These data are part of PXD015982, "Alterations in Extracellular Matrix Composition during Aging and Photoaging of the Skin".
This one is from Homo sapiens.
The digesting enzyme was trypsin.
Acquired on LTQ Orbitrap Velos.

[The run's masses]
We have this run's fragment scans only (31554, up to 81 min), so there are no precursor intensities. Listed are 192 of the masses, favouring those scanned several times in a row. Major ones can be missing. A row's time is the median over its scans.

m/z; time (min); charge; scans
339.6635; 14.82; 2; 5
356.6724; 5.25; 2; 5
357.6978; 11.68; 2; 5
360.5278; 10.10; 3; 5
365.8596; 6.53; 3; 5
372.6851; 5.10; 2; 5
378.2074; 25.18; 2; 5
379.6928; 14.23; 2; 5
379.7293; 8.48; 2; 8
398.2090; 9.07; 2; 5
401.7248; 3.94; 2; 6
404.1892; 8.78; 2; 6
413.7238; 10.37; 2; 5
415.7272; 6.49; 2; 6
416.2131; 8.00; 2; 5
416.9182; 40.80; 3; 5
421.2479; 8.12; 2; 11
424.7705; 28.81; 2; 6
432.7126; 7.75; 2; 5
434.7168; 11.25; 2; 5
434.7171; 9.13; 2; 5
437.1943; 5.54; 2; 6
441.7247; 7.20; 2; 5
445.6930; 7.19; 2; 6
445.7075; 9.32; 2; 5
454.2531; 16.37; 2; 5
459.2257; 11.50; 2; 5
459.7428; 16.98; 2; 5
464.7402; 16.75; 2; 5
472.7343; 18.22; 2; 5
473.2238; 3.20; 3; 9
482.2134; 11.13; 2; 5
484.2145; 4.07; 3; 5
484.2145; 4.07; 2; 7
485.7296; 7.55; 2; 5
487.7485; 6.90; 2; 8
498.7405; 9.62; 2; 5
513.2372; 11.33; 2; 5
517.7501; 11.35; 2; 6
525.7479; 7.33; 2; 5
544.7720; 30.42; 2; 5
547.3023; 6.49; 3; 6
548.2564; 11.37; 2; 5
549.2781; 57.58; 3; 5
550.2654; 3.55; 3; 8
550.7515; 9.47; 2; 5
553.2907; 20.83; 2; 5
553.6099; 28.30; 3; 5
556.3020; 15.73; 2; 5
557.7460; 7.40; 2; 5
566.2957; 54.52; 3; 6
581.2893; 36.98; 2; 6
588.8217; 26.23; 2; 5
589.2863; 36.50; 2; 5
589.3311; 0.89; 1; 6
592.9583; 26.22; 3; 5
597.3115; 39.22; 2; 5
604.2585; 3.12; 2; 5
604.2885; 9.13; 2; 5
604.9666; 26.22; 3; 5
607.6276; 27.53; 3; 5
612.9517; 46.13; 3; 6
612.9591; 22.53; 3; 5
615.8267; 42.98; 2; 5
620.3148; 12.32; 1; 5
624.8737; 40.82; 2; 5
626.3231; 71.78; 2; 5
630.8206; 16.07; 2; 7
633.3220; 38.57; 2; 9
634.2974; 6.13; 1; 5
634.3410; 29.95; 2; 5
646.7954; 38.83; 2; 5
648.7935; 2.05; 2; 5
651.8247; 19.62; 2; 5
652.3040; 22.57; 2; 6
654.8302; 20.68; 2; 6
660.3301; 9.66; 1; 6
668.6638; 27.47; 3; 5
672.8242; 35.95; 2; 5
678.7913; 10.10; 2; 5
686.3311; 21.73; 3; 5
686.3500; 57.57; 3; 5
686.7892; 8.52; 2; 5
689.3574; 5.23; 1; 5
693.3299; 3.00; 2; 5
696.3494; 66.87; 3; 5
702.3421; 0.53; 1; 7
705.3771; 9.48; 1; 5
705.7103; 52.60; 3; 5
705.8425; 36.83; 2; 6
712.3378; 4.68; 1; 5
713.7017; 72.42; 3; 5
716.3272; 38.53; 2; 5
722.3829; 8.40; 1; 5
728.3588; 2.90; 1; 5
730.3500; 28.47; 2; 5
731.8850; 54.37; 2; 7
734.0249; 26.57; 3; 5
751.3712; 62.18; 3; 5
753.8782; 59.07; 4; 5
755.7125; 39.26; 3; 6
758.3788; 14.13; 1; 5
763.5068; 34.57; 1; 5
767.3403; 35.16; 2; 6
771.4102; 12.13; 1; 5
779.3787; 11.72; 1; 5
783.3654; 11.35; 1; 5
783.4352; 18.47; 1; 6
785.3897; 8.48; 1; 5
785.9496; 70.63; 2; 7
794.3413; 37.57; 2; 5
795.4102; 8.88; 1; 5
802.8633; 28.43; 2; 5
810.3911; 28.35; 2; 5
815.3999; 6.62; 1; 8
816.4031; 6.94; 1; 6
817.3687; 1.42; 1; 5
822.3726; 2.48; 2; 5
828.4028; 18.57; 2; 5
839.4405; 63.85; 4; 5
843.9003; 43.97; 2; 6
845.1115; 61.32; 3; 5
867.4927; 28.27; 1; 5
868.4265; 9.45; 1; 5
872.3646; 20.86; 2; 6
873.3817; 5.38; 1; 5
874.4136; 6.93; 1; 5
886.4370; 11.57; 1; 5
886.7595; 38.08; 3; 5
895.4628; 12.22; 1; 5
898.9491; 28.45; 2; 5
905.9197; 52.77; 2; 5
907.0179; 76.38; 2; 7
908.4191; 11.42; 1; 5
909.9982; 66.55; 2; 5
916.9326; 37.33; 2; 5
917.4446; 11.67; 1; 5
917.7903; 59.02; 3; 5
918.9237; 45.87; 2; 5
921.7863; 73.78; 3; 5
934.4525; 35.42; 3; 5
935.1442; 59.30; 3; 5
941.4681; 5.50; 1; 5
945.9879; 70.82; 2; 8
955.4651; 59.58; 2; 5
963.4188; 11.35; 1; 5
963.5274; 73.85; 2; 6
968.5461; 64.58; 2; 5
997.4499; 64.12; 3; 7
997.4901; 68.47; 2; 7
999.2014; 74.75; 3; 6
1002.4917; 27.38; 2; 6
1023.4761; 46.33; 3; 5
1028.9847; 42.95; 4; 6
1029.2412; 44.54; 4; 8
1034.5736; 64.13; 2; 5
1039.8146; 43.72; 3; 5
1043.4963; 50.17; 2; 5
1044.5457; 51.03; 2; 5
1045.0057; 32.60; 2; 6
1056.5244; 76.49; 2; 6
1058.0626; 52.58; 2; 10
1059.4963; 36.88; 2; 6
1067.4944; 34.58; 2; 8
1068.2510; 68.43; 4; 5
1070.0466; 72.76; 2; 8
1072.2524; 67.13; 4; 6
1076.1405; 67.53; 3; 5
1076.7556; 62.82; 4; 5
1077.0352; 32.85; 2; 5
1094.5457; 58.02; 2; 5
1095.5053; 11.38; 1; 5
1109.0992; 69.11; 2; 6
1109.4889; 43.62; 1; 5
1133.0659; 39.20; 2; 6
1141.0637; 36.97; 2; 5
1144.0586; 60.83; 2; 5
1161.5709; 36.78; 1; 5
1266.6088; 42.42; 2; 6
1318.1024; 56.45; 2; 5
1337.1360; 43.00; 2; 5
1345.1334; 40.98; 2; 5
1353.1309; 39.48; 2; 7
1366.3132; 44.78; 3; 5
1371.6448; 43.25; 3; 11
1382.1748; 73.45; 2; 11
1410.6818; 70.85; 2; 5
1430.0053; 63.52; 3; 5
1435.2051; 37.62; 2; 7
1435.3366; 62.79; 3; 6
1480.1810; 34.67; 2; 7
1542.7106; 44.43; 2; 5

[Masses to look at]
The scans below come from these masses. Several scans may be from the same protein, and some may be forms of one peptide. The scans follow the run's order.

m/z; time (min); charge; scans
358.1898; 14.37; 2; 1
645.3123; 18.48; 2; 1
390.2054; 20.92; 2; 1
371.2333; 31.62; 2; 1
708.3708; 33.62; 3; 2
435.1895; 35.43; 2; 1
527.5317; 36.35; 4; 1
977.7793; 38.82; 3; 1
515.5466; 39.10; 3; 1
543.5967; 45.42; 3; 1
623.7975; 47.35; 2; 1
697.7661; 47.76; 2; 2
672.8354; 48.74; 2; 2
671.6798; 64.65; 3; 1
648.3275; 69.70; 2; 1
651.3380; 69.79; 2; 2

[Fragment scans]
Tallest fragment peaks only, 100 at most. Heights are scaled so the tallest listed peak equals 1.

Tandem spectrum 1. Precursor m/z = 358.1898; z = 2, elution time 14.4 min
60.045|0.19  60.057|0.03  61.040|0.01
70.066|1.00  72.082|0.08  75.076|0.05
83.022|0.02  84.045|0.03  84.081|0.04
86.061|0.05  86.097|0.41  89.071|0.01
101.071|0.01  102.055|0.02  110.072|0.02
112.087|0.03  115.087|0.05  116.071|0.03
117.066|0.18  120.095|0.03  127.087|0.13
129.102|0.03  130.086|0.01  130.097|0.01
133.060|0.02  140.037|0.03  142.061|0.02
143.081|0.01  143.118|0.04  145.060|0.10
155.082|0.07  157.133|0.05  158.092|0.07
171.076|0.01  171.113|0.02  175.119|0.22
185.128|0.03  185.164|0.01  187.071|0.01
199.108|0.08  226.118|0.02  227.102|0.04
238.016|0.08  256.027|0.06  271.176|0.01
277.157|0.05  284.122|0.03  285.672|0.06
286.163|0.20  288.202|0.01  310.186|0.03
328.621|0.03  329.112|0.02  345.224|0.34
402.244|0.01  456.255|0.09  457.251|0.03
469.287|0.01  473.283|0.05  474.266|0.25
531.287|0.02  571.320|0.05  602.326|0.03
Explained peaks: no assignments
Matches: unassigned

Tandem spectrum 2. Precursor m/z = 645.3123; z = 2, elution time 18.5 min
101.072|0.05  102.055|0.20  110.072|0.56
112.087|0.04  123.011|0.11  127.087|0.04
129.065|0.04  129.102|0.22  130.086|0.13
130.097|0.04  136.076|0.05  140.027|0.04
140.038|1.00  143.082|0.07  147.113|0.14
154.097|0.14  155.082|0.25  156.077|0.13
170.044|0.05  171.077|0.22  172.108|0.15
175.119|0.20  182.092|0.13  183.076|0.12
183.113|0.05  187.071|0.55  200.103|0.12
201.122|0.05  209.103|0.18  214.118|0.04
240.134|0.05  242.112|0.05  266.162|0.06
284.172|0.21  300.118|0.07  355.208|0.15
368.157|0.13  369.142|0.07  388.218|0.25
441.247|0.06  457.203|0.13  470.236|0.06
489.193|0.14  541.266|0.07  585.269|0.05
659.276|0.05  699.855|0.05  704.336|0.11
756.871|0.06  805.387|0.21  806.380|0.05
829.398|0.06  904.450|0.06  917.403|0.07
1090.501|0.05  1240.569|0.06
Explained peaks: 147.113 y1 +K, 284.172 y2 +H, 355.208 y3 +A, 470.236 y4 +D, 541.266 y5 +A, 704.336 y6 +Y, 805.387 y7 +T, 904.450 y8 +V, 200.103 b2 +QA, 129.102 y1-H2O, 130.086 y1-NH3, 266.162 y2-H2O, 182.092 b2-H2O, 183.076 b2-NH3, 368.157 b4-H2O, 369.142 b4-NH3, 917.403 b9-H2O, 101.072 a1, 172.108 a2, 102.055 imm(E), 110.072 imm(H), 136.076 imm(Y)
Matches: {"QAGEVTYADAHK": 0.99}
From: Serine/arginine-rich splicing factor 6 (SRSF6, Q13247) (or a close relative)

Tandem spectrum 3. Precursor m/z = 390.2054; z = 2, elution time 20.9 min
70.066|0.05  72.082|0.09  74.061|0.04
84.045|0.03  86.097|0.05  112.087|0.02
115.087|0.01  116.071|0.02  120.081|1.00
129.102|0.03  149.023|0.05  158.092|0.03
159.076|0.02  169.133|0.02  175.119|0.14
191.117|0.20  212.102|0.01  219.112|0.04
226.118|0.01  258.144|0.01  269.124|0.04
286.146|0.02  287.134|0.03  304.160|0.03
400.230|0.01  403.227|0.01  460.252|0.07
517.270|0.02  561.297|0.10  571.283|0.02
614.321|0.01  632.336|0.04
Explained peaks: 175.119 y1 +R, 304.160 y2 +E, 403.227 y3 +V, 460.252 y4 +G, 561.297 y5 +T, 632.336 y6 +A, 219.112 b2 +FA, 158.092 y1-NH3, 286.146 y2-H2O, 287.134 y2-NH3, 614.321 y6-H2O, 191.117 a2, 159.076 internal TG, 258.144 internal TGV, 72.082 imm(V), 74.061 imm(T), 84.045 imm(E-H2O), 112.087 imm(R-NH3), 120.081 imm(F)
Matches: {"FATGVER": 0.99}
From: Isoform 2C2A of Collagen alpha-2(VI) chain (COL6A2, P12110-2)

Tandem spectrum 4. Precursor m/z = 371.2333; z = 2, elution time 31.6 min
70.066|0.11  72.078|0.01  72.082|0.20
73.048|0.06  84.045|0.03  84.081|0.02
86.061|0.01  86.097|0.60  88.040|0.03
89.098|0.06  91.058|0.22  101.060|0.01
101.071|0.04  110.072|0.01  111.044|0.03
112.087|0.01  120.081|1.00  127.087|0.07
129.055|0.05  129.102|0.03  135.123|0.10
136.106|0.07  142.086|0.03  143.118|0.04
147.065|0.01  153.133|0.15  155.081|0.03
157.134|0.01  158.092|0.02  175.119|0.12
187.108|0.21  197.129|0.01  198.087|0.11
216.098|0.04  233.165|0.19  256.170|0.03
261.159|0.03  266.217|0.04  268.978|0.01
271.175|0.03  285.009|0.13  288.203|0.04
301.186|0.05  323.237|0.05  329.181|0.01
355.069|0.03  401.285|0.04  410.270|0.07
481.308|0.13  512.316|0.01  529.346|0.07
Explained peaks: 153.133 y1 +K[Label:13C(6)], 410.270 y4 +LGS, 481.308 y5 +A, 261.159 b2 +FL, 135.123 y1-H2O, 136.106 y1-NH3, 197.129 y4-NH3++, 233.165 a2, 329.181 internal ALGS, 86.097 imm(L/I), 120.081 imm(F)
Matches: {"FLALGSK[Label:13C(6)]": 0.15, "FIALGSK[Label:13C(6)]": 0.15}
From: Protein 4.1 (EPB41, P11171) (or a close relative), if the peptide is right

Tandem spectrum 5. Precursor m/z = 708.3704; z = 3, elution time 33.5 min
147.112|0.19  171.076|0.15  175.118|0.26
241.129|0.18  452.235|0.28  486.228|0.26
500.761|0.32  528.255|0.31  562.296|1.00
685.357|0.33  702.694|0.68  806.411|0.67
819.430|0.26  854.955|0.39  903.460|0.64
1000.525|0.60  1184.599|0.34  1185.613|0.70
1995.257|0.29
Explained peaks: 175.118 y1 +R, 806.411 y8, 903.460 y9 +P, 452.235 y9++, 1000.525 y10 +P, 500.761 y10++, 1184.599 y12 +P[Oxidation]A, 819.430 y16++, 854.955 y17++ +A, 486.228 b4, 562.296 b10++, 702.694 prec-NH3+++
Matches: {"REEAPSLRP[Oxidation]APPPISGGGYR": 0.35}
From: Fibrinogen beta chain (FGB, P02675), if the peptide is right

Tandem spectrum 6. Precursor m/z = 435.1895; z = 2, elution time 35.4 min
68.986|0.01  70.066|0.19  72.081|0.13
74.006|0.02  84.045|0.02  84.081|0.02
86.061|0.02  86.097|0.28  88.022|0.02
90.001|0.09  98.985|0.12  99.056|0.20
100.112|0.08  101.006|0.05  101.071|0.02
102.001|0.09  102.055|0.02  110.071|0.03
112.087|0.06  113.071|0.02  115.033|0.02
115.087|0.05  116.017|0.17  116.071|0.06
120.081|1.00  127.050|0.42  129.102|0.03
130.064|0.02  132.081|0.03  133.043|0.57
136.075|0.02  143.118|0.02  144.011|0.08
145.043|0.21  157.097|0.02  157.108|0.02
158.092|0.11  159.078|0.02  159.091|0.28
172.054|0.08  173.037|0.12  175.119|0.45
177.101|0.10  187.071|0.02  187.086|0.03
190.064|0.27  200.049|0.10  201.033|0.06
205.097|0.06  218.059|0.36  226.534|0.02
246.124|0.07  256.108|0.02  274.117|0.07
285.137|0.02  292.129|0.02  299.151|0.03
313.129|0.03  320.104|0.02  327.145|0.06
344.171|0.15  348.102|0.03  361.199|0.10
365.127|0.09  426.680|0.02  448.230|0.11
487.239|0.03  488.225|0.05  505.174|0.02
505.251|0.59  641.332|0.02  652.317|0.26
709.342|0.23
Explained peaks: 175.119 y1 +R, 505.251 y4 +VC[Carbamidomethyl]A, 652.317 y5 +F, 709.342 y6 +G, 218.059 b2 +C[Carbamidomethyl]G, 365.127 b3 +F, 157.108 y1-H2O, 158.092 y1-NH3, 488.225 y4-NH3, 200.049 b2-H2O, 133.043 a1, 190.064 a2, 426.680 prec-NH3++, 177.101 internal GF-CO, 205.097 internal GF, 72.081 imm(V), 112.087 imm(R-NH3), 120.081 imm(F)
Matches: {"C[Carbamidomethyl]GFVC[Carbamidomethyl]AR": 0.95}
From: WAP four-disulfide core domain protein 8 (WFDC8, Q8IUA0)

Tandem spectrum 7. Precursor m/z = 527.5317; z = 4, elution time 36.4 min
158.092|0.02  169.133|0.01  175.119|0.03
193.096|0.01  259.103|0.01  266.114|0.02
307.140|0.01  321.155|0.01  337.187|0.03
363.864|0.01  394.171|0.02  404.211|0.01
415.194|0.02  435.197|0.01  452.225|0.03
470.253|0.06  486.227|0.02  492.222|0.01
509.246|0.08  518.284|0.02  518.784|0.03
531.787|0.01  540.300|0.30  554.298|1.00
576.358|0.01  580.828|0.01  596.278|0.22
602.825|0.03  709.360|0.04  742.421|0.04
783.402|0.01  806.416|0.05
Explained peaks: 175.119 y1 +R, 452.225 y4 +GGY, 509.246 y5 +G, 596.278 y6 +S, 709.360 y7 +I, 806.416 y8 +P, 415.194 b3 +REE, 486.227 b4 +A, 783.402 b7 +PSL, 470.253 b8++ +R, 518.784 b9++ +P, 554.298 b10++ +A, 602.825 b11++ +P, 158.092 y1-NH3, 321.155 y2-NH3, 435.197 y4-NH3, 492.222 y5-NH3, 259.103 internal SGGG
Matches: {"REEAPSLRPAPPPISGGGYR": 0.99}
From: Fibrinogen beta chain (FGB, P02675)

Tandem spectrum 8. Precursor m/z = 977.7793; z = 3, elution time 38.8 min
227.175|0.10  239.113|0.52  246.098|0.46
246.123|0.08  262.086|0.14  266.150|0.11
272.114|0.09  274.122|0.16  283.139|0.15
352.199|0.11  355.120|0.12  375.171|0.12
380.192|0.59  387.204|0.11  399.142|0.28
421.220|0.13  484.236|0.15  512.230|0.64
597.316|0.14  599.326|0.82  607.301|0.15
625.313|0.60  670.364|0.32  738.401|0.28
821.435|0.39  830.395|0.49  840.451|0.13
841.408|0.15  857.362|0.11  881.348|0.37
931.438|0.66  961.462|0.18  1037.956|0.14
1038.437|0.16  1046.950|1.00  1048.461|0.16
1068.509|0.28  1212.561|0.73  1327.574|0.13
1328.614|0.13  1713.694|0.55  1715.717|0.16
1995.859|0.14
Explained peaks: 599.326 y6, 670.364 y7 +A, 830.395 y8 +C[Carbamidomethyl], 931.438 y9 +T, 1068.509 y10 +H, 1212.561 y12 +GS, 1327.574 y13 +D, 1713.694 y16 +PC[Carbamidomethyl]E, 857.362 y16++, 1995.859 y19 +PAN, 1046.950 y20++ +P, 239.113 b2 +HT, 399.142 b3 +C[Carbamidomethyl], 512.230 b4 +I, 625.313 b5 +L, 738.401 b6 +I, 1037.956 y20-H2O++, 1038.437 y20-NH3++, 607.301 b5-H2O, 821.435 b7-H2O, 484.236 a4, 597.316 a5, 227.175 internal IL, 262.086 internal TC[Carbamidomethyl], 266.150 internal PPA, 274.122 internal C[Carbamidomethyl]I, 283.139 internal PAN, 375.171 internal TC[Carbamidomethyl]I, 380.192 internal PPAN, 387.204 internal C[Carbamidomethyl]IL
Matches: {"HTC[Carbamidomethyl]ILITPPANPC[Carbamidomethyl]EDGSHTC[Carbamidomethyl]APAGQAR": 0.99}
From: Nidogen-2 (NID2, Q14112)

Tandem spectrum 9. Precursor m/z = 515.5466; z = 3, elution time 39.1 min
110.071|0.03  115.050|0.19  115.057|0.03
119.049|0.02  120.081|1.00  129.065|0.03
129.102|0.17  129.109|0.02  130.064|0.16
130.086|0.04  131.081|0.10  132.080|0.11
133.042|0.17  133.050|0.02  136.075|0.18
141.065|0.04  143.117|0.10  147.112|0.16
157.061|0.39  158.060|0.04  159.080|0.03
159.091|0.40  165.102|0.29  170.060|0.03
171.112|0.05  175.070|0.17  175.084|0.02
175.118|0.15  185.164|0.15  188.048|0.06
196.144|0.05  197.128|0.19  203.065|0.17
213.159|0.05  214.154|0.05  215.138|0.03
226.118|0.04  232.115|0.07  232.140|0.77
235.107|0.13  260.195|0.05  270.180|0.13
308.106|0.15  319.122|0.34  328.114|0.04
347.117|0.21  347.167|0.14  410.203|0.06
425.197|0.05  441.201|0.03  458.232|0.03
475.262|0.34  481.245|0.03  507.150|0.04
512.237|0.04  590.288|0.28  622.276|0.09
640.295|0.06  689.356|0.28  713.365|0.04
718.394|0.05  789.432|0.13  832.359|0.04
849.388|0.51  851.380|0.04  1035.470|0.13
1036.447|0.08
Explained peaks: 175.118 y1 +R, 232.140 y2 +G, 347.167 y3 +D, 475.262 y4 +K, 590.288 y5 +D, 689.356 y6 +V, 849.388 y7 +C[Carbamidomethyl], 425.197 y7++, 1035.470 y8 +W, 203.065 b2 +SD, 458.232 y4-NH3, 832.359 y7-NH3, 175.070 a2, 308.106 internal FC[Carbamidomethyl], 319.122 internal C[Carbamidomethyl]W-CO, 347.117 internal C[Carbamidomethyl]W, 507.150 internal C[Carbamidomethyl]WC[Carbamidomethyl], 120.081 imm(F), 133.042 imm(C(cam)), 159.091 imm(W)
Matches: {"SDFC[Carbamidomethyl]WC[Carbamidomethyl]VDKDGR": 0.99}
From: Nidogen-2 (NID2, Q14112)

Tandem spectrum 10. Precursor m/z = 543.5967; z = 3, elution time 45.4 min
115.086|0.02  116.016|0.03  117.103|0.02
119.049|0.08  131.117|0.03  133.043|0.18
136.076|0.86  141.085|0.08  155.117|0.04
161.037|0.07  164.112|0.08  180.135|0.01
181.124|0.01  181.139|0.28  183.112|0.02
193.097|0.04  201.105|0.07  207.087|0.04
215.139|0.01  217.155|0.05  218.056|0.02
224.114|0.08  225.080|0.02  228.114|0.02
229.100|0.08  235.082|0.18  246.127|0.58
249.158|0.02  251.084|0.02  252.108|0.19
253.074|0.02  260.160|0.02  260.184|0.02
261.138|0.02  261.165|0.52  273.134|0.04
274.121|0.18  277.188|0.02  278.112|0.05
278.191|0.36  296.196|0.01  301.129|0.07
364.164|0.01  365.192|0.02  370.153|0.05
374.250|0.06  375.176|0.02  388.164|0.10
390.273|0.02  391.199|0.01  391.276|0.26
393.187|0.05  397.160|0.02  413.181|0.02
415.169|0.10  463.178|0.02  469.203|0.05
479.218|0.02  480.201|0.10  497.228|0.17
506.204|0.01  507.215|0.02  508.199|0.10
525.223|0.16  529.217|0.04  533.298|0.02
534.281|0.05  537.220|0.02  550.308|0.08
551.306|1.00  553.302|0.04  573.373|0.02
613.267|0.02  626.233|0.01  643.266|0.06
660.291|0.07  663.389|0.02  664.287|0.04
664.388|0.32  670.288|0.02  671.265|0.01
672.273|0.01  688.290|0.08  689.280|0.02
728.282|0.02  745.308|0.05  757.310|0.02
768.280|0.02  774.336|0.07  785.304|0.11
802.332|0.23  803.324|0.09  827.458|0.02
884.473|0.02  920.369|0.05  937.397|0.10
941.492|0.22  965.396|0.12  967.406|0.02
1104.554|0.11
Explained peaks: 181.139 y1 +R[Label:13C(6)], 278.191 y2 +P, 391.276 y3 +L, 551.306 y4 +C[Carbamidomethyl], 664.388 y5 +L, 827.458 y6 +Y, 884.473 y7 +G, 941.492 y8 +G, 1104.554 y9 +Y, 274.121 b2 +C[Carbamidomethyl]I, 388.164 b3 +N, 525.223 b4 +H, 688.290 b5 +Y, 745.308 b6 +G, 802.332 b7 +G, 965.396 b8 +Y, 164.112 y1-NH3, 261.165 y2-NH3, 374.250 y3-NH3, 533.298 y4-H2O, 534.281 y4-NH3, 370.153 b3-H2O, 507.215 b4-H2O, 508.199 b4-NH3, 671.265 b5-NH3, 728.282 b6-NH3, 785.304 b7-NH3, 133.043 a1, 246.127 a2, 497.228 a4, 660.291 a5, 774.336 a7, 937.397 a8, 224.114 internal NH-CO, 252.108 internal NH, 273.134 internal HY-CO, 278.112 internal YGG, 301.129 internal HY, 365.192 internal INH, 391.199 internal GGYL, 415.169 internal NHY, 136.076 imm(Y)
Matches: {"C[Carbamidomethyl]INHYGGYLC[Carbamidomethyl]LPR[Label:13C(6)]": 0.99}
From: EGF-containing fibulin-like extracellular matrix protein 2 (EFEMP2, O95967)

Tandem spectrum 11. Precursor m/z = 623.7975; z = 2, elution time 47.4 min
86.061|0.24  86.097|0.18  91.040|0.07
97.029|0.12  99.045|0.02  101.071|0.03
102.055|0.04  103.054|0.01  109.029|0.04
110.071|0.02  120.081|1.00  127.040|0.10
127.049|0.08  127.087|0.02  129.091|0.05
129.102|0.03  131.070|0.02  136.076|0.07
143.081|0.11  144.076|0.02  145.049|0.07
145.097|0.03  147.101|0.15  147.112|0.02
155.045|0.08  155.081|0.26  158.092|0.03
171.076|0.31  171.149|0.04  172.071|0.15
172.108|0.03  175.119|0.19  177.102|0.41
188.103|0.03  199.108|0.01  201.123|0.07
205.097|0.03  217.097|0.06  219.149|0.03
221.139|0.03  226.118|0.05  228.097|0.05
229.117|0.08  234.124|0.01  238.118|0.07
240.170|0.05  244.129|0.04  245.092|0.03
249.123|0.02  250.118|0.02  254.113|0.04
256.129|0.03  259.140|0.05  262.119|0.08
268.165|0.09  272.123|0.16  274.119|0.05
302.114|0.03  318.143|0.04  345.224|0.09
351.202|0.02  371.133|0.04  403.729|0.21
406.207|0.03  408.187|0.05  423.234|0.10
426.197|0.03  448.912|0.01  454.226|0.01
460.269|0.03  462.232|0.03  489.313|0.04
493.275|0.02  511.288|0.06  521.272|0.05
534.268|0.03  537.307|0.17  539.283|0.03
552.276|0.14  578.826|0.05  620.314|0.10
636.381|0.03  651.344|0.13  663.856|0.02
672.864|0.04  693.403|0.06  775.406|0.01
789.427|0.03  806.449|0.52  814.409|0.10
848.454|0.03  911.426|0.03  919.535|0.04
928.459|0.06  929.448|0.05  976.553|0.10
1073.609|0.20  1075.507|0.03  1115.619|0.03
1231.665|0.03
Explained peaks: 175.119 y1 +R, 423.234 y3 +FT, 552.276 y4 +E, 651.344 y5 +V, 814.409 y6 +Y, 928.459 y7 +N, 172.071 b2 +GN, 158.092 y1-NH3, 259.140 y2-NH3, 406.207 y3-NH3, 534.268 y4-H2O, 911.426 y7-NH3, 155.045 b2-NH3, 302.114 b3-NH3, 144.076 a2, 102.055 imm(E), 120.081 imm(F), 136.076 imm(Y)
Matches: {"GNFNYVEFTR": 0.99}
From: Myosin regulatory light polypeptide 9 (MYL9, P24844)

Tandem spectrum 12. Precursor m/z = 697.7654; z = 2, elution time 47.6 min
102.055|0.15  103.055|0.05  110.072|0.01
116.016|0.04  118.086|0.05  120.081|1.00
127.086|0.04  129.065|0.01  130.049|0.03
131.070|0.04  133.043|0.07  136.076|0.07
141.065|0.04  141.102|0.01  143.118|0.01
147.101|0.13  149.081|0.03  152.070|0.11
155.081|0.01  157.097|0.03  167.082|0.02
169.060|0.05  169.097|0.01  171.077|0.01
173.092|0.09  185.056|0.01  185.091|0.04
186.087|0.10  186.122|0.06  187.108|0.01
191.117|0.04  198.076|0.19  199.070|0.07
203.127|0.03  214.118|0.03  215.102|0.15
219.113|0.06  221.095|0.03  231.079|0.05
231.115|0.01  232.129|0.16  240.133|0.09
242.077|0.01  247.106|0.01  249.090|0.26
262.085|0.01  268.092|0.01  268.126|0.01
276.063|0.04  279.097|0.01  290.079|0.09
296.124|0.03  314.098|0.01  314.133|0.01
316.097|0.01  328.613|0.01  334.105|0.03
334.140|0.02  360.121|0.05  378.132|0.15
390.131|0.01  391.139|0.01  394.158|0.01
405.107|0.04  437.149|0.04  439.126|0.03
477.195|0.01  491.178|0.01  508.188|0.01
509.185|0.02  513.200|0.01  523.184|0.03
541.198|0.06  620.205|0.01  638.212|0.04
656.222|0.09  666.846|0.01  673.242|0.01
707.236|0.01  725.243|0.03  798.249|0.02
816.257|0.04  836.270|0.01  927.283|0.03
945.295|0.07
Explained peaks: 118.086 y1 +V, 232.129 y2 +N, 249.090 b2 +M[Oxidation]T, 378.132 b3 +E, 541.198 b4 +Y, 656.222 b5 +D, 816.257 b6 +C[Carbamidomethyl], 945.295 b7 +E, 214.118 y2-H2O, 215.102 y2-NH3, 185.091 b2-CH4SO, 231.079 b2-H2O, 314.133 b3-CH4SO, 360.121 b3-H2O, 477.195 b4-CH4SO, 523.184 b4-H2O, 638.212 b5-H2O, 798.249 b6-H2O, 927.283 b7-H2O, 221.095 a2, 513.200 a4, 186.087 internal AN, 191.117 internal FA-CO, 219.113 internal FA, 262.085 internal C[Carbamidomethyl]E-CO, 276.063 internal DC[Carbamidomethyl], 279.097 internal YD, 290.079 internal C[Carbamidomethyl]E, 394.158 internal TEY, 405.107 internal DC[Carbamidomethyl]E, 437.149 internal C[Carbamidomethyl]EF, 439.126 internal YDC[Carbamidomethyl], 508.188 internal C[Carbamidomethyl]EFA, 509.185 internal TEYD, 102.055 imm(E), 120.081 imm(F), 133.043 imm(C(cam)), 136.076 imm(Y)
Matches: {"M[Oxidation]TEYDC[Carbamidomethyl]EFANV": 0.99}
From: Dermatopontin (DPT, Q07507)

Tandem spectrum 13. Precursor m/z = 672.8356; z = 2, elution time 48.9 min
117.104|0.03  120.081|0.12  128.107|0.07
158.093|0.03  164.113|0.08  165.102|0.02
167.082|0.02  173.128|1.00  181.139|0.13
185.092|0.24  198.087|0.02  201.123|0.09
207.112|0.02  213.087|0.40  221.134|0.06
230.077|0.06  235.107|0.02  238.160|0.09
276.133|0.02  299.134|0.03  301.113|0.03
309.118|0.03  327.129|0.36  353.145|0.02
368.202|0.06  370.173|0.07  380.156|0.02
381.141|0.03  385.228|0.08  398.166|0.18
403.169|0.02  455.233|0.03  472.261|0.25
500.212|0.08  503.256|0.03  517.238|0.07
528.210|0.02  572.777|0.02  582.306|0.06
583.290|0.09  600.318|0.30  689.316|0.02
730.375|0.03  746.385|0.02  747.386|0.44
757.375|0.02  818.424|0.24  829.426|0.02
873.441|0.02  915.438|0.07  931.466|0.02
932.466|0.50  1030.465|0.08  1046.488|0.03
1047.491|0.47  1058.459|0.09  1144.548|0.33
Explained peaks: 181.139 y1 +R[Label:13C(6)], 238.160 y2 +G, 385.228 y3 +F, 472.261 y4 +S, 600.318 y5 +Q, 747.386 y6 +F, 818.424 y7 +A, 932.466 y8 +N, 1047.491 y9 +D, 1144.548 y10 +P, 572.777 y10++, 201.123 b2 +SI, 164.113 y1-NH3, 221.134 y2-NH3, 368.202 y3-NH3, 455.233 y4-NH3, 582.306 y5-H2O, 583.290 y5-NH3, 915.438 y8-NH3, 1030.465 y9-NH3, 173.128 a2, 185.092 internal PD-CO, 207.112 internal SF-CO, 213.087 internal PD, 230.077 internal DN, 235.107 internal SF, 276.133 internal FQ, 301.113 internal DNA, 327.129 internal PDN, 398.166 internal PDNA, 120.081 imm(F)
Matches: {"SIPDNAFQSFGR[Label:13C(6)]": 0.99}
From: Chondroadherin (CHAD, O15335)

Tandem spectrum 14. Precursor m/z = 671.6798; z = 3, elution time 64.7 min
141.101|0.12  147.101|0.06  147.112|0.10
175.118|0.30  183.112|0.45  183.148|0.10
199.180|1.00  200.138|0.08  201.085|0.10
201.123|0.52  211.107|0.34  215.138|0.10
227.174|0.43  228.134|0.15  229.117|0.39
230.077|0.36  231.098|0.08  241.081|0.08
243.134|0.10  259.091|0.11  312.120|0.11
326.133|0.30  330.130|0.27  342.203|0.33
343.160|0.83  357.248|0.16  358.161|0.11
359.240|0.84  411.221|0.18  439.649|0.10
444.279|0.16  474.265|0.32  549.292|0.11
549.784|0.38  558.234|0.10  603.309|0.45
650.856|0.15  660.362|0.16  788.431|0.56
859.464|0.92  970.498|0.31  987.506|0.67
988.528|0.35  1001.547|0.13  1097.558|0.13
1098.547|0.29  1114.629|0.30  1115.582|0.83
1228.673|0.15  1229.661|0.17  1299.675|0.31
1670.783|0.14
Explained peaks: 175.118 y1 +R, 359.240 y3 +LA, 474.265 y4 +D, 603.309 y5 +E, 788.431 y6 +K[Carbamidomethyl], 859.464 y7 +A, 987.506 y8 +Q, 1115.582 y9 +Q, 1228.673 y10 +L, 228.134 b2 +LN, 343.160 b3 +D, 970.498 y8-NH3, 1097.558 y9-H2O, 1098.547 y9-NH3, 549.292 y9-H2O++, 549.784 y9-NH3++, 211.107 b2-NH3, 326.133 b3-NH3, 200.138 a2, 201.085 internal EA, 201.123 internal DL-CO, 215.138 internal LE-CO, 229.117 internal DL, 230.077 internal ND, 231.098 internal EE-CO, 241.081 internal EE-H2O, 243.134 internal LE, 259.091 internal EE, 312.120 internal EEA-H2O, 330.130 internal EEA, 358.161 internal DLE
Matches: {"LNDLEEALQQAK[Carbamidomethyl]EDLAR": 0.75}
From: Keratin, type II cytoskeletal 2 epidermal (KRT2, P35908) (or a close relative), if the peptide is right

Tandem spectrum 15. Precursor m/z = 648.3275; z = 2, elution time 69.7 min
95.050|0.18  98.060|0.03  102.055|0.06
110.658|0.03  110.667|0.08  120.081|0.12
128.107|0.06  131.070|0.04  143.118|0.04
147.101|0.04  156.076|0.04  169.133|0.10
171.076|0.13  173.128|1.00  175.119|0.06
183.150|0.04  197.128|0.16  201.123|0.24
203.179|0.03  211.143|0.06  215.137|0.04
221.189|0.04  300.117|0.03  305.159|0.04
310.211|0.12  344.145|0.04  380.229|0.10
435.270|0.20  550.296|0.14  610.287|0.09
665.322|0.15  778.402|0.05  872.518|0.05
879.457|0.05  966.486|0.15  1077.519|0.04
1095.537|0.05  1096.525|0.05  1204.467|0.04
Explained peaks: 175.119 y1 +R, 435.270 y3 +LF, 550.296 y4 +D, 665.322 y5 +D, 778.402 y6 +L, 879.457 y7 +T, 966.486 y8 +S, 1095.537 y9 +E, 201.123 b2 +SI, 305.159 y2-NH3, 1077.519 y9-H2O, 173.128 a2, 197.128 internal TL-H2O, 215.137 internal TL, 344.145 internal LDD, 102.055 imm(E), 120.081 imm(F)
Matches: {"SIESTLDDLFR": 0.99}
From: Agrin (AGRN, O00468)

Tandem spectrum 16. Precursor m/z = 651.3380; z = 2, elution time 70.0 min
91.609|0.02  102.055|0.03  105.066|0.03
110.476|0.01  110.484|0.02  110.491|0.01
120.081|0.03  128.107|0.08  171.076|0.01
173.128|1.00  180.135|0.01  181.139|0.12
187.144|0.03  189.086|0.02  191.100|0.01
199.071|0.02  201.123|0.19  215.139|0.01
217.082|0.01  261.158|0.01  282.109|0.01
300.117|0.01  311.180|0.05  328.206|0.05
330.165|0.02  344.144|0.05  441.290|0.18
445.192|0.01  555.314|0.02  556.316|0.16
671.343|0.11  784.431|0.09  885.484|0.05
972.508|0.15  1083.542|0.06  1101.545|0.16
Against scan 15, the neutral mass is about 6.02 Da heavier. The peaks in common include scan 15's b2. Shifted by that mass: scan 15's y1 to 181.139, y3 to 441.290, y4 to 556.316, y5 to 671.343, y6 to 784.431.
Explained peaks: 181.139 y1 +R[Label:13C(6)], 328.206 y2 +F, 441.290 y3 +L, 556.316 y4 +D, 671.343 y5 +D, 784.431 y6 +L, 885.484 y7 +T, 972.508 y8 +S, 1101.545 y9 +E, 201.123 b2 +SI, 330.165 b3 +E, 311.180 y2-NH3, 1083.542 y9-H2O, 173.128 a2, 171.076 internal ST-H2O, 187.144 internal TL-CO, 189.086 internal ST, 199.071 internal ES-H2O, 215.139 internal TL, 217.082 internal ES, 261.158 internal LF, 344.144 internal LDD, 445.192 internal TLDD, 102.055 imm(E), 120.081 imm(F)
Matches: {"SIESTLDDLFR[Label:13C(6)]": 0.99}
From: Agrin (AGRN, O00468)

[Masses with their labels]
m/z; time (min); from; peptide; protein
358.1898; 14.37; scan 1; unassigned; -
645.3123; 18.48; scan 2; QAGEVTYADAHK; SRSF6 (or a close relative)
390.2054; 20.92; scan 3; FATGVER; COL6A2
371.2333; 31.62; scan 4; FLALGSK[Label:13C(6)] (only a guess); EPB41 (or a close relative), if the peptide is right
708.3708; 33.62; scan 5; REEAPSLRP[Oxidation]APPPISGGGYR (only a guess); FGB, if the peptide is right
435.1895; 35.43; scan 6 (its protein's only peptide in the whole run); C[Carbamidomethyl]GFVC[Carbamidomethyl]AR; WFDC8 (rests on one peptide)
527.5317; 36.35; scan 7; REEAPSLRPAPPPISGGGYR; FGB
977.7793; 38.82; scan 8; HTC[Carbamidomethyl]ILITPPANPC[Carbamidomethyl]EDGSHTC[Carbamidomethyl]APAGQAR; NID2
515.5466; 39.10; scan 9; SDFC[Carbamidomethyl]WC[Carbamidomethyl]VDKDGR; NID2
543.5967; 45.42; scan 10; C[Carbamidomethyl]INHYGGYLC[Carbamidomethyl]LPR[Label:13C(6)]; EFEMP2
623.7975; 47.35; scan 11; GNFNYVEFTR; MYL9
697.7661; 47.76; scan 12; M[Oxidation]TEYDC[Carbamidomethyl]EFANV; DPT
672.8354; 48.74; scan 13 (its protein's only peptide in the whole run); SIPDNAFQSFGR[Label:13C(6)]; CHAD (rests on one peptide)
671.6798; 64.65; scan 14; LNDLEEALQQAK[Carbamidomethyl]EDLAR (uncertain); KRT2 (or a close relative), if the peptide is right
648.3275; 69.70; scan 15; SIESTLDDLFR; AGRN
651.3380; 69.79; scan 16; SIESTLDDLFR[Label:13C(6)]; AGRN

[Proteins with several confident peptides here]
- Scans 8 and 9: 2 peptides of Nidogen-2 (NID2, Q14112). These scans cover residues 840-866 and 1058-1069 of its 1375 residues.